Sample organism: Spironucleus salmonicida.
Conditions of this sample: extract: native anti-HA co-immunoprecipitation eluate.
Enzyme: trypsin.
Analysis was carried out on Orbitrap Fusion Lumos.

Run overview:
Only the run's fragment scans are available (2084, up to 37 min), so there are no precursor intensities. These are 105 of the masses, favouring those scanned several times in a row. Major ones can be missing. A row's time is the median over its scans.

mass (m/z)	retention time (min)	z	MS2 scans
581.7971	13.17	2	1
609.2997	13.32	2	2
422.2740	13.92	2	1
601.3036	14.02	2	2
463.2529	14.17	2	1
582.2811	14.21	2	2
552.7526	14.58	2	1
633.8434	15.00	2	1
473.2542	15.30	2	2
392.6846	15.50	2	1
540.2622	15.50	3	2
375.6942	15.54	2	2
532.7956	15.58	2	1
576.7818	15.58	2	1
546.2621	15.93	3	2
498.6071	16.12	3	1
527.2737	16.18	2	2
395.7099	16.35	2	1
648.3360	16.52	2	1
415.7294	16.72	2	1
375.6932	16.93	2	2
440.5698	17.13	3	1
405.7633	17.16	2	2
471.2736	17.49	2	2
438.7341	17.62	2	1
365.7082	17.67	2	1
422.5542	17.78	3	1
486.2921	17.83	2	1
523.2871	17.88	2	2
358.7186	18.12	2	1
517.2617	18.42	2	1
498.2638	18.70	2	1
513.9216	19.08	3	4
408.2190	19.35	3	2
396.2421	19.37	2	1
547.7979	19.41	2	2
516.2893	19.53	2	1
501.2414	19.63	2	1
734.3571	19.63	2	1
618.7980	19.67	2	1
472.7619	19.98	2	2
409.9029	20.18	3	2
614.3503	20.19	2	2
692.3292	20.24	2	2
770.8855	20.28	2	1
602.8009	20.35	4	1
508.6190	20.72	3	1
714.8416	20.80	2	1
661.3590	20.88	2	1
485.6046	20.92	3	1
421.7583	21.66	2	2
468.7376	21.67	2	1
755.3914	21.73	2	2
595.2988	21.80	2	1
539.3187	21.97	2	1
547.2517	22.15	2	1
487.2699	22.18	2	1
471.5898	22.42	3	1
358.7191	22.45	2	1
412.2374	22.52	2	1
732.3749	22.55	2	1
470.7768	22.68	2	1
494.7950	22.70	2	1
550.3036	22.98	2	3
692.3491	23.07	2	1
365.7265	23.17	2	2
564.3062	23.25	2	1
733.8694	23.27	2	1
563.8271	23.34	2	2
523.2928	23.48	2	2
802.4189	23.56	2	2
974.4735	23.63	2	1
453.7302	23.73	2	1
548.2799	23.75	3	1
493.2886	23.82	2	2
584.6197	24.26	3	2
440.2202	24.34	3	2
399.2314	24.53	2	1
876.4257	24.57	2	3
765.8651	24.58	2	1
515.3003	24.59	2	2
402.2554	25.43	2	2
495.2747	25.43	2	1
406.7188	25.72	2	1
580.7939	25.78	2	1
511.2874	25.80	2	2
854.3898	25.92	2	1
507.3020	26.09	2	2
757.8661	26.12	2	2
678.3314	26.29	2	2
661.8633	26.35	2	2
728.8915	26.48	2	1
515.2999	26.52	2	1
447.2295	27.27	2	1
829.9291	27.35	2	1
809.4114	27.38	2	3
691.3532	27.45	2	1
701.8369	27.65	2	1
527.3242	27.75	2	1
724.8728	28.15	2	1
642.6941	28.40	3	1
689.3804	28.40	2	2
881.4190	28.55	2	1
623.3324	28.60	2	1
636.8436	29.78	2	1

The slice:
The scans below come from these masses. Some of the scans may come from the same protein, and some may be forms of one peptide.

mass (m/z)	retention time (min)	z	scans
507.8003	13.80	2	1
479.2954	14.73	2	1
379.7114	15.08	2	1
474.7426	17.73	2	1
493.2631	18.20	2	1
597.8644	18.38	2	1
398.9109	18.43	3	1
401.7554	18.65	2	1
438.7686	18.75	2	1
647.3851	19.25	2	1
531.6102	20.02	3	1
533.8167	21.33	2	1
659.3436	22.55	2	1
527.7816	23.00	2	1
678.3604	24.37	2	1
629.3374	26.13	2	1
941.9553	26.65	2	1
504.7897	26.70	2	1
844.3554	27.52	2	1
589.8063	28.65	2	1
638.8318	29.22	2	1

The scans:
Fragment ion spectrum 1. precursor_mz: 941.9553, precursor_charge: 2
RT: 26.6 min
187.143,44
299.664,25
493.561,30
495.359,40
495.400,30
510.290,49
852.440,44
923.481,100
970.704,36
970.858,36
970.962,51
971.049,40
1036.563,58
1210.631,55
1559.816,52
Annotated peaks: 510.290 y4+; 852.440 y7+ +DQV; 923.481 y8+ +A; 1036.563 y9+ +L; 1210.631 y11+ +SS; 187.143 a2+
Peptide matches:
1) TLNDDNSSLADQVYSLK [90%]
Source protein: Uncharacterized protein (SS50377_13498, V6LZX8)

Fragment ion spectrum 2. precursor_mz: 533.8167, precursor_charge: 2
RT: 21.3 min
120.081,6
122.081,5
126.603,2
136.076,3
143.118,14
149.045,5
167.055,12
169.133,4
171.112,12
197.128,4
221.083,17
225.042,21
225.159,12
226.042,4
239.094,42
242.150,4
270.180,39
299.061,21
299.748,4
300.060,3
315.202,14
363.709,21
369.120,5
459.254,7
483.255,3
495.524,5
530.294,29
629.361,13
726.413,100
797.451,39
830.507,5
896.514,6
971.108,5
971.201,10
Annotated peaks: 315.202 y3+ +PAK; 459.254 y5+ +GS; 530.294 y6+ +A; 629.361 y7+ +V; 726.413 y8+ +P; 363.709 y8++; 797.451 y9+ +A; 896.514 y10+ +V; 171.112 b2+ +GL; 270.180 b3+ +V; 143.118 a2+; 169.133 internal-PV-CO; 197.128 internal-PV
Peptide matches:
1) GLVAPVAGSPAK [99%]
Source protein: Protein disulfide isomerase (SS50377_10134, V6LY76)

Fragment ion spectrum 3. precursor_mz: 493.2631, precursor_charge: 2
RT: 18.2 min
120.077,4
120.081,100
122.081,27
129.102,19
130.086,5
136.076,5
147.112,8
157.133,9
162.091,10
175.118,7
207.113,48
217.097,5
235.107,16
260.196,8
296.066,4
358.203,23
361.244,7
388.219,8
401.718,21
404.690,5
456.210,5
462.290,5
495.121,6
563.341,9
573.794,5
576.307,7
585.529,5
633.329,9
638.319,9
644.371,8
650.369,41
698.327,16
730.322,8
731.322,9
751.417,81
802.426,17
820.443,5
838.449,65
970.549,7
Annotated peaks: 147.112 y1+ +K; 260.196 y2+ +L; 361.244 y3+ +T; 462.290 y4+ +T; 563.341 y5+ +T; 650.369 y6+ +S; 751.417 y7+ +T; 838.449 y8+ +S; 235.107 b2+ +FS; 129.102 y1-H2O+; 130.086 y1-NH3+; 820.443 y8-H2O+; 217.097 b2-H2O+; 207.113 a2+; 120.081 imm F
Peptide matches:
1) FSTSTTTLK [99%]
Source protein: Uncharacterized protein (SS50377_11932, V6M3R9)

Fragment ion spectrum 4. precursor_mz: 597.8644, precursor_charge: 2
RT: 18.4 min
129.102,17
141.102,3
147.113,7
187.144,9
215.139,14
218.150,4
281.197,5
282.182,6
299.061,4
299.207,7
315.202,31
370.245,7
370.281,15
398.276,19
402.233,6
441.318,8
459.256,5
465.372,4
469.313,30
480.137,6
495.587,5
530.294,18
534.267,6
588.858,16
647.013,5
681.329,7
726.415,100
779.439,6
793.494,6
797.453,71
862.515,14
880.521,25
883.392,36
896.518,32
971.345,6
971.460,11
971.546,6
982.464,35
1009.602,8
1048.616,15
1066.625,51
Against scan 2, this peptide measures about 128.10 Da heavier. The peaks in common include that scan's y3+, y5+, y6+, y8+, y9+ and y10+. Moved by the same mass: scan 2's b2+ to 299.207 (b3+ here), b3+ to 398.276 (b4+ here).
Annotated peaks: 147.113 y1+ +K; 218.150 y2+ +A; 315.202 y3+ +P; 402.233 y4+ +S; 459.256 y5+ +G; 530.294 y6+ +A; 726.415 y8+ +PV; 797.453 y9+ +A; 896.518 y10+ +V; 1009.602 y11+ +L; 1066.625 y12+ +G; 299.207 b3+ +KGL; 398.276 b4+ +V; 469.313 b5+ +A; 793.494 b9+; 880.521 b10+ +S; 1048.616 b12+ +PA; 129.102 y1-H2O+; 779.439 y9-H2O+; 281.197 b3-H2O+; 282.182 b3-NH3+; 862.515 b10-H2O+; 370.281 a4+; 441.318 a5+; 588.858 precursor-H2O++
Peptide matches:
1) KGLVAPVAGSPAK [99%]
Source protein: Protein disulfide isomerase (SS50377_10134, V6LY76)

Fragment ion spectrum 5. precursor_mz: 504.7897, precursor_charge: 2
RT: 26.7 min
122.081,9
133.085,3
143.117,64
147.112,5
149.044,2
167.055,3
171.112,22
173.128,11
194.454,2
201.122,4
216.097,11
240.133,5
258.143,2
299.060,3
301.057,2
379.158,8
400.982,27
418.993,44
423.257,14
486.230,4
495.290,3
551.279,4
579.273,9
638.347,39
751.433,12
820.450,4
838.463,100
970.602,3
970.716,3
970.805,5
Annotated peaks: 147.112 y1+ +K; 423.257 y3+ +YL; 638.347 y5+ +SQ; 751.433 y6+ +L; 838.463 y7+ +S; 171.112 b2+ +AV; 258.143 b3+ +S; 820.450 y7-H2O+; 240.133 b3-H2O+; 143.117 a2+; 173.128 internal-SL-CO; 201.122 internal-SL; 216.097 internal-SQ; 379.158 internal-SQY
Peptide matches:
1) AVSLSQYLK [99%]
Source protein: Uncharacterized protein (SS50377_13498, V6LZX8)

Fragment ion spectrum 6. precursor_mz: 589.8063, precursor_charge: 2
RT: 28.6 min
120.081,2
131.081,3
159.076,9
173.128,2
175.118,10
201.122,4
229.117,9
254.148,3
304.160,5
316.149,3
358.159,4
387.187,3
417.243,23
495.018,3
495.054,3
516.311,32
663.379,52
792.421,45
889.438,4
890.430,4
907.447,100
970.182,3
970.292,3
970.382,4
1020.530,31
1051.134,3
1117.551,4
Annotated peaks: 175.118 y1+ +R; 304.160 y2+ +E; 417.243 y3+ +L; 516.311 y4+ +V; 663.379 y5+ +F; 792.421 y6+ +E; 907.447 y7+ +D; 1020.530 y8+ +L; 159.076 b2+ +AS; 387.187 b4+ +LD; 889.438 y7-H2O+; 254.148 b3-H2O+; 131.081 a2+; 173.128 internal-SL-CO; 201.122 internal-SL; 229.117 internal-LD; 316.149 internal-SLD; 358.159 internal-LDE; 120.081 imm F
Peptide matches:
1) ASLDEFVLER [99%]
Source protein: Uncharacterized protein (SS50377_13498, V6LZX8)

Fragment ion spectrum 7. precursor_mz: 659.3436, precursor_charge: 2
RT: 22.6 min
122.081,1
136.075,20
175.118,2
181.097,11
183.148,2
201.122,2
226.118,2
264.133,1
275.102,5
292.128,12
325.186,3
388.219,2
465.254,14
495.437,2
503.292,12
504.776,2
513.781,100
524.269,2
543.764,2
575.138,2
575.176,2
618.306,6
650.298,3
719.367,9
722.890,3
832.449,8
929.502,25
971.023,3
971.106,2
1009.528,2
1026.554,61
Annotated peaks: 175.118 y1+ +R; 503.292 y4+ +SQL; 719.367 y6+ +TD; 832.449 y7+ +L; 929.502 y8+ +P; 465.254 y8++; 1026.554 y9+ +P; 513.781 y9++; 292.128 b2+ +YQ; 1009.528 y9-NH3+; 504.776 y9-H2O++; 275.102 b2-NH3+; 264.133 a2+; 226.118 internal-QP; 524.269 internal-PPLTD; 136.075 imm Y
Peptide matches:
1) YQPPLTDSQLR [99%]
Source protein: Uncharacterized protein (SS50377_13498, V6LZX8)

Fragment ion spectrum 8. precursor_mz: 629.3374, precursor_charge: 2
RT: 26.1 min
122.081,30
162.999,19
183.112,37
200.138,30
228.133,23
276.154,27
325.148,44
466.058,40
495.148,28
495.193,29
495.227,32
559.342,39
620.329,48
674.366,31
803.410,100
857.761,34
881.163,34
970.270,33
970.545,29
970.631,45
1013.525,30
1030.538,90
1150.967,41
Annotated peaks: 276.154 y2+ +EK; 559.342 y5+ +LAV; 674.366 y6+ +D; 803.410 y7+ +E; 1030.538 y9+ +NL; 228.133 b2+ +QV; 325.148 b3-NH3+; 200.138 a2+; 620.329 precursor-H2O++
Peptide matches:
1) QVNLEDLAVEK [99%]
Source protein: Uncharacterized protein (SS50377_13498, V6LZX8)

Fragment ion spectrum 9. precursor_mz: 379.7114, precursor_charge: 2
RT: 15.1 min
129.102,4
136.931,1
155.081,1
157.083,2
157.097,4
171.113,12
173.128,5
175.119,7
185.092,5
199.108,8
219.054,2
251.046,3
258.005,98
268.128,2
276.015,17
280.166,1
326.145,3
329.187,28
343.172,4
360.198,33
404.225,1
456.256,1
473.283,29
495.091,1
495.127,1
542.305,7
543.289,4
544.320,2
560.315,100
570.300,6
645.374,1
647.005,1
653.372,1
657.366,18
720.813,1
Annotated peaks: 175.119 y1+ +R; 360.198 y3+ +GQ; 473.283 y4+ +L; 560.315 y5+ +S; 657.366 y6+ +P; 329.187 y6++; 199.108 b2+ +TP; 343.172 y3-NH3+; 456.256 y4-NH3+; 542.305 y5-H2O+; 543.289 y5-NH3+; 268.128 b3-H2O+; 171.113 a2+; 157.097 internal-PS-CO; 185.092 internal-PS
Peptide matches:
1) TPSLGQR [99%]
Source protein: Uncharacterized protein (SS50377_13498, V6LZX8)

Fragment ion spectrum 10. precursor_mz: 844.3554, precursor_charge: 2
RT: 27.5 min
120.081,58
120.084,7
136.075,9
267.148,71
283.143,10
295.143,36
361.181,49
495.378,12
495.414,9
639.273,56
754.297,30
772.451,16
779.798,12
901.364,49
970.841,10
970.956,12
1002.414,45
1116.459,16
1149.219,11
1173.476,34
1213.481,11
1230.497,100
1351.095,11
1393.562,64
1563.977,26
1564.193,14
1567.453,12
Annotated peaks: 361.181 y3+ +GER; 639.273 y5+ +YD; 754.297 y6+ +D; 901.364 y7+ +F; 1002.414 y8+ +T; 1116.459 y9+ +N; 1173.476 y10+ +G; 1230.497 y11+ +G; 1393.562 y12+ +Y; 295.143 b2+ +FF; 1213.481 y11-NH3+; 267.148 a2+; 120.081 imm F; 136.075 imm Y
Peptide matches:
1) FFYGGNTFDYDGER [99%]
Source protein: Protein disulfide isomerase (SS50377_10134, V6LY76)

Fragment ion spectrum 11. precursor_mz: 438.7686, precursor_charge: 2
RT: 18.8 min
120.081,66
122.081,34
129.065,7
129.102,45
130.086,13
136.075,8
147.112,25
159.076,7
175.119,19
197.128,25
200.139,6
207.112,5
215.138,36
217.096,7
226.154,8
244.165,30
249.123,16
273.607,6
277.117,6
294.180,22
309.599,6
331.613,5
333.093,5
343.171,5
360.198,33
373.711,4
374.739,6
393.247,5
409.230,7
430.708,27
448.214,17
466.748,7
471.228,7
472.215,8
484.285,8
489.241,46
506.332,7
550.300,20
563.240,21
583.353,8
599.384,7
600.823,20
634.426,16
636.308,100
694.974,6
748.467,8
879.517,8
Annotated peaks: 147.112 y1+ +K; 294.180 y2+ +F; 393.247 y3+ +V; 506.332 y4+ +L; 634.426 y5+ +K; 748.467 y6+ +N; 374.739 y6++; 129.065 b2+ +GA; 484.285 b5+ +NKL; 583.353 b6+ +V; 129.102 y1-H2O+; 130.086 y1-NH3+; 120.081 imm F
Peptide matches:
1) GANKLVFK [99%]
Source protein: Protein disulfide isomerase (SS50377_10134, V6LY76)

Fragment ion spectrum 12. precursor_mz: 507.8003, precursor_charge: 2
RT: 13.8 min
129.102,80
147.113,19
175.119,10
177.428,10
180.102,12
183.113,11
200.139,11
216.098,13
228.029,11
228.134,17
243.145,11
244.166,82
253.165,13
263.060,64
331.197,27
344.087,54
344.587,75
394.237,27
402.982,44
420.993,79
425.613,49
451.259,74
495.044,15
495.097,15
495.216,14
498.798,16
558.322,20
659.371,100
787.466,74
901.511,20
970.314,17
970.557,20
Annotated peaks: 147.113 y1+ +K; 244.166 y2+ +P; 331.197 y3+ +S; 558.322 y5+ +NI; 659.371 y6+ +T; 787.466 y7+ +K; 394.237 y7++; 901.511 y8+ +N; 451.259 y8++; 228.134 b2+ +IN; 129.102 y1-H2O+; 200.139 a2+; 498.798 precursor-H2O++; 216.098 internal-TN; 243.145 internal-NK
Peptide matches:
1) INKTNISPK [99%]
Source protein: Transmembrane domain-containing protein (SS50377_12801, V6LR59)

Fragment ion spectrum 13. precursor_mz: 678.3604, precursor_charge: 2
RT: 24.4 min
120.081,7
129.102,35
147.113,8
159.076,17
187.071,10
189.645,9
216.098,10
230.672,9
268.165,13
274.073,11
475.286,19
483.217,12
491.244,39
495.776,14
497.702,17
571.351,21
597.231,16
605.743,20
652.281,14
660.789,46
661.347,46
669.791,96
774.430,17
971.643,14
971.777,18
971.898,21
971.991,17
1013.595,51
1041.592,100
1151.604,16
Annotated peaks: 147.113 y1+ +K; 475.286 y4+ +ISQ; 661.347 y6+ +GE; 774.430 y7+ +L; 1041.592 y10+ +PAV; 187.071 b2+ +DA; 483.217 b5+ +QPA; 129.102 y1-H2O+; 159.076 a2+; 268.165 internal-PAV
Peptide matches:
1) DAQPAVLGEISQK [99%]
Source protein: Uncharacterized protein (SS50377_13498, V6LZX8)

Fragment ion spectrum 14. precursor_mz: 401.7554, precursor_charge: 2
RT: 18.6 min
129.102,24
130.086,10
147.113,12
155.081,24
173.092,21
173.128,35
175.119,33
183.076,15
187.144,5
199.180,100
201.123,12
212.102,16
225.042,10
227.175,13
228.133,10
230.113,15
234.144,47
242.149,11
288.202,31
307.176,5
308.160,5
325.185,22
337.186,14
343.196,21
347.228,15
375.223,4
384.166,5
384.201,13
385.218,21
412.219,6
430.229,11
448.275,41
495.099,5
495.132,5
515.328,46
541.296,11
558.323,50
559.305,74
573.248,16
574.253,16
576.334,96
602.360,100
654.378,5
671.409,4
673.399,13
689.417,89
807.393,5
Annotated peaks: 147.113 y1+ +K; 234.144 y2+ +S; 347.228 y3+ +I; 448.275 y4+ +T; 576.334 y5+ +Q; 689.417 y6+ +L; 227.175 b2+ +LL; 129.102 y1-H2O+; 130.086 y1-NH3+; 558.323 y5-H2O+; 559.305 y5-NH3+; 671.409 y6-H2O+; 199.180 a2+; 173.128 internal-IS-CO; 201.123 internal-IS; 212.102 internal-QT-H2O; 230.113 internal-QT; 242.149 internal-LQ; 325.185 internal-LQT-H2O; 343.196 internal-LQT; 430.229 internal-QTIS
Peptide matches:
1) LLQTISK [98%]
Source protein: Uncharacterized protein (SS50377_13498, V6LZX8)

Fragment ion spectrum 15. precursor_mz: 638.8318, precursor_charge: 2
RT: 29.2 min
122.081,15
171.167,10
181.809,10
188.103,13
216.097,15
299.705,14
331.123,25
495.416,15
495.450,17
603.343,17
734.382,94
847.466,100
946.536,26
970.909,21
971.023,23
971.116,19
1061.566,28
Annotated peaks: 603.343 y5+; 734.382 y6+ +M; 847.466 y7+ +L; 946.536 y8+ +V; 1061.566 y9+ +D; 216.097 b2+ +NT; 331.123 b3+ +D; 188.103 a2+
Peptide matches:
1) NTDVLMSEVLR [99%]
Source protein: Uncharacterized protein (SS50377_13498, V6LZX8)

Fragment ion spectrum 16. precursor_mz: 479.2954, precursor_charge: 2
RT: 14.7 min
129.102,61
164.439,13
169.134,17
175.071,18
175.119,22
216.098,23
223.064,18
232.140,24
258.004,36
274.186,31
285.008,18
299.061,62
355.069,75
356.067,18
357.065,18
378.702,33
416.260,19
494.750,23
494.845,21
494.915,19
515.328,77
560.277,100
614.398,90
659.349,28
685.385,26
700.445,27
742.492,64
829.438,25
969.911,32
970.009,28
Annotated peaks: 175.119 y1+ +R; 416.260 y3+ +LQ; 515.328 y4+ +V; 614.398 y5+ +V; 742.492 y6+ +K; 216.098 b2+ +SQ
Peptide matches:
1) SQKVVLQR [95%]
Source protein: Uncharacterized protein (SS50377_13498, V6LZX8)

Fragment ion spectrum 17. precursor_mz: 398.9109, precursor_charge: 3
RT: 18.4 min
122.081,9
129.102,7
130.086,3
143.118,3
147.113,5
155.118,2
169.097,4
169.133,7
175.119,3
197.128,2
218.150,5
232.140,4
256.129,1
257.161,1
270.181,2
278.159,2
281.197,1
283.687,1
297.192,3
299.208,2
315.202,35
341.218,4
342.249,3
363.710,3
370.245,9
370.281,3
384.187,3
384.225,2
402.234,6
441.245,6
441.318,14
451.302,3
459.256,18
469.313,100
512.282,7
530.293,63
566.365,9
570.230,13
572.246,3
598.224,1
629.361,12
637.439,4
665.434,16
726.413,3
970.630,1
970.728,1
Same neutral mass as scan 4, at another charge and at about the same time. Recurring here: that scan's b5+, y1+, y2+, y3+, y4+, y5+, y6+ and y8+.
Annotated peaks: 147.113 y1+ +K; 218.150 y2+ +A; 315.202 y3+ +P; 402.234 y4+ +S; 459.256 y5+ +G; 530.293 y6+ +A; 629.361 y7+ +V; 726.413 y8+ +P; 363.710 y8++; 299.208 b3+ +KGL; 469.313 b5+ +VA; 566.365 b6+ +P; 283.687 b6++; 665.434 b7+ +V; 129.102 y1-H2O+; 130.086 y1-NH3+; 297.192 y3-H2O+; 384.225 y4-H2O+; 441.245 y5-H2O+; 512.282 y6-H2O+; 169.097 b2-NH3+; 281.197 b3-H2O+; 451.302 b5-H2O+; 441.318 a5+; 637.439 a7+; 169.133 internal-PV-CO; 197.128 internal-PV; 256.129 internal-SPA; 270.181 internal-GLV; 341.218 internal-GLVA
Peptide matches:
1) KGLVAPVAGSPAK [98%]
Source protein: Protein disulfide isomerase (SS50377_10134, V6LY76)

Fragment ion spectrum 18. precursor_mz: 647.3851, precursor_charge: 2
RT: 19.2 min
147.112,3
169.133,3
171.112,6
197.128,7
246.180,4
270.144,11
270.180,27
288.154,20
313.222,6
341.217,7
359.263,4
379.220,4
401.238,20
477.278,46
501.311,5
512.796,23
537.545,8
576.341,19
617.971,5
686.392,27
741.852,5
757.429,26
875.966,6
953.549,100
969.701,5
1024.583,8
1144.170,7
Compared with scan 2, the neutral mass is about 227.14 Da heavier. Shared peaks include scan 2's b2+ and b3+. Shifted by that mass, divided by the ion's charge: scan 2's y5+ to 686.392 (y7+ here), y6+ to 757.429 (y8+ here), y8+ to 953.549 (y10+ here), y8++ to 477.278 (y10++ here), y9+ to 1024.583 (y11+ here).
Annotated peaks: 686.392 y7+; 757.429 y8+ +A; 379.220 y8++; 953.549 y10+ +PV; 477.278 y10++; 1024.583 y11+ +A; 512.796 y11++; 171.112 b2+ +GL; 270.180 b3+ +V; 341.217 b4+ +A; 313.222 a4+; 169.133 internal-PV-CO; 197.128 internal-PV
Peptide matches:
1) GLVAPVAGSPAKAR [90%]
Source protein: Protein disulfide isomerase (SS50377_10134, V6LY76)

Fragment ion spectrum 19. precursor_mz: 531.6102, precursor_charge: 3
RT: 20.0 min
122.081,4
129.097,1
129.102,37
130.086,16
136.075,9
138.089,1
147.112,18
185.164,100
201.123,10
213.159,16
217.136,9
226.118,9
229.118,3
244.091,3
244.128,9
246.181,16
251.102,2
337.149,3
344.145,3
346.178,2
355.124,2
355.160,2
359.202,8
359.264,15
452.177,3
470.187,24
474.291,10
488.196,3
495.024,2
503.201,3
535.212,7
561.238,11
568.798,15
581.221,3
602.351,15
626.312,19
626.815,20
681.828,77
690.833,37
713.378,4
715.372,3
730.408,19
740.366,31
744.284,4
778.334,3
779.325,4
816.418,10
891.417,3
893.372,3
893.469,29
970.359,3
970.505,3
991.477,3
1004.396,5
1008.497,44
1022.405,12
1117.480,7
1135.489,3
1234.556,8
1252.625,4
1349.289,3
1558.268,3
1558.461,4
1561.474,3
Annotated peaks: 147.112 y1+ +K; 246.181 y2+ +V; 359.264 y3+ +L; 474.291 y4+ +D; 602.351 y5+ +Q; 730.408 y6+ +Q; 893.469 y7+ +Y; 1008.497 y8+ +D; 568.798 y9++ +K; 626.312 y10++ +D; 690.833 y11++ +E; 740.366 y12++ +V; 213.159 b2+ +LV; 991.477 b8+; 1234.556 b10+ +QD; 129.102 y1-H2O+; 130.086 y1-NH3+; 713.378 y6-NH3+; 681.828 y11-H2O++; 185.164 a2+; 201.123 internal-VE-CO; 229.118 internal-VE; 244.091 internal-QD; 244.128 internal-DK; 344.145 internal-VED; 488.196 internal-EDKD; 535.212 internal-DYQQ; 136.075 imm Y; 626.815 y10++ M+1
Peptide matches:
1) LVEDKDYQQDLVK [99%]
Source protein: Transmembrane domain-containing protein (SS50377_12801, V6LR59)
Looks chimeric with: MITAVADPSR (2+), giving 346.178 b3+; 359.202 y3+; 715.372 y7+; 816.418 y8+

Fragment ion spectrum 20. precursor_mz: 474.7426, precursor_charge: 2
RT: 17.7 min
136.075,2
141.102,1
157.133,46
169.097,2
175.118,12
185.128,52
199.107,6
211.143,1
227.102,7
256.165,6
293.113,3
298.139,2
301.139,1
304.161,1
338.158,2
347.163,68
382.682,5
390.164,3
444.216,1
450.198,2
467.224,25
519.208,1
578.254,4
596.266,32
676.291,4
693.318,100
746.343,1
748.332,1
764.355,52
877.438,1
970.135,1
Annotated peaks: 175.118 y1+ +R; 304.161 y2+ +E; 467.224 y3+ +Y; 596.266 y4+ +E; 693.318 y5+ +P; 347.163 y5++; 764.355 y6+ +A; 382.682 y6++; 877.438 y7+ +L; 185.128 b2+ +AL; 256.165 b3+ +A; 450.198 y3-NH3+; 578.254 y4-H2O+; 676.291 y5-NH3+; 338.158 y5-H2O++; 746.343 y6-H2O+; 157.133 a2+; 141.102 internal-AP-CO; 169.097 internal-AP; 199.107 internal-PE-CO; 227.102 internal-PE; 293.113 internal-EY; 298.139 internal-APE; 390.164 internal-PEY; 519.208 internal-PEYE; 136.075 imm Y
Peptide matches:
1) ALAPEYER [99%]
Source protein: Protein disulfide isomerase (SS50377_10134, V6LY76)

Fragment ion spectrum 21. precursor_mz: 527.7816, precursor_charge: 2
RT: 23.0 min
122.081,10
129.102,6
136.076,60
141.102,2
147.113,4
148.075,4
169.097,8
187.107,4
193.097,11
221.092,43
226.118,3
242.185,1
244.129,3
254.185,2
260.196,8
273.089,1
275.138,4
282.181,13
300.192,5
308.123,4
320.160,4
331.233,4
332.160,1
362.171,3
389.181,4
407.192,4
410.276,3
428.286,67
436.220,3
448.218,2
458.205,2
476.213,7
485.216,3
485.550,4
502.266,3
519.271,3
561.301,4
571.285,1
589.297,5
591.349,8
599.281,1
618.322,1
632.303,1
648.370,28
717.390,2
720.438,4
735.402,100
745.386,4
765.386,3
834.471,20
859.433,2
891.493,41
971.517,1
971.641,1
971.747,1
Annotated peaks: 147.113 y1+ +K; 260.196 y2+ +L; 331.233 y3+ +A; 428.286 y4+ +P; 591.349 y5+ +Y; 648.370 y6+ +G; 735.402 y7+ +S; 834.471 y8+ +V; 891.493 y9+ +G; 221.092 b2+ +YG; 320.160 b3+ +V; 407.192 b4+ +S; 129.102 y1-H2O+; 242.185 y2-H2O+; 410.276 y4-H2O+; 717.390 y7-H2O+; 389.181 b4-H2O+; 193.097 a2+; 519.271 precursor-NH3++; 141.102 internal-PA-CO; 169.097 internal-PA; 187.107 internal-VS; 226.118 internal-GVS-H2O; 244.129 internal-GVS; 282.181 internal-PAL; 308.123 internal-SGY; 332.160 internal-YPA; 136.076 imm Y
Peptide matches:
1) YGVSGYPALK [99%]
Source protein: Protein disulfide isomerase (SS50377_10134, V6LY76)

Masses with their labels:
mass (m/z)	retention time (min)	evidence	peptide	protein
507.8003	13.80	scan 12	INKTNISPK	Transmembrane domain-containing protein (V6LR59)
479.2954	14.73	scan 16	SQKVVLQR	Uncharacterized protein (V6LZX8)
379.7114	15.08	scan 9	TPSLGQR	Uncharacterized protein (V6LZX8)
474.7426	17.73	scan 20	ALAPEYER	Protein disulfide isomerase (V6LY76)
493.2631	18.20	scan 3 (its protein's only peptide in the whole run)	FSTSTTTLK	Uncharacterized protein (V6M3R9) (rests on one peptide)
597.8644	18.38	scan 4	KGLVAPVAGSPAK	Protein disulfide isomerase (V6LY76)
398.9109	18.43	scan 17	KGLVAPVAGSPAK	Protein disulfide isomerase (V6LY76)
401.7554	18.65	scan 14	LLQTISK	Uncharacterized protein (V6LZX8)
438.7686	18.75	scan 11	GANKLVFK	Protein disulfide isomerase (V6LY76)
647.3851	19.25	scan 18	GLVAPVAGSPAKAR	Protein disulfide isomerase (V6LY76)
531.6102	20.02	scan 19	LVEDKDYQQDLVK	Transmembrane domain-containing protein (V6LR59)
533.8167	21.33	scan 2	GLVAPVAGSPAK	Protein disulfide isomerase (V6LY76)
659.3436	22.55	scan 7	YQPPLTDSQLR	Uncharacterized protein (V6LZX8)
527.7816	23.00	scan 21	YGVSGYPALK	Protein disulfide isomerase (V6LY76)
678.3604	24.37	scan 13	DAQPAVLGEISQK	Uncharacterized protein (V6LZX8)
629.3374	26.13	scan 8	QVNLEDLAVEK	Uncharacterized protein (V6LZX8)
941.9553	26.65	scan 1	TLNDDNSSLADQVYSLK	Uncharacterized protein (V6LZX8)
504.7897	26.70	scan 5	AVSLSQYLK	Uncharacterized protein (V6LZX8)
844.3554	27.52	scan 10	FFYGGNTFDYDGER	Protein disulfide isomerase (V6LY76)
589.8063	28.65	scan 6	ASLDEFVLER	Uncharacterized protein (V6LZX8)
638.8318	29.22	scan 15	NTDVLMSEVLR	Uncharacterized protein (V6LZX8)

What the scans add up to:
- Scans 1, 5, 6, 7, 8, 9, 13, 14, 15 and 16: 10 peptides of Uncharacterized protein (SS50377_13498, V6LZX8). These scans cover residues 29-46, 71-81, 158-174, 227-239, 293-303, 310-327, 354-362 and 381-387 of its 404 residues.
- Scans 2, 4, 10, 11, 17, 18, 20 and 21: 7 peptides of Protein disulfide isomerase (SS50377_10134, V6LY76). These scans cover residues 36-43, 67-90, 146-153 and 276-290 of its 372 residues.
- Scans 12 and 19: 2 peptides of Transmembrane domain-containing protein (SS50377_12801, V6LR59). These scans cover residues 94-106 and 129-137 of its 287 residues.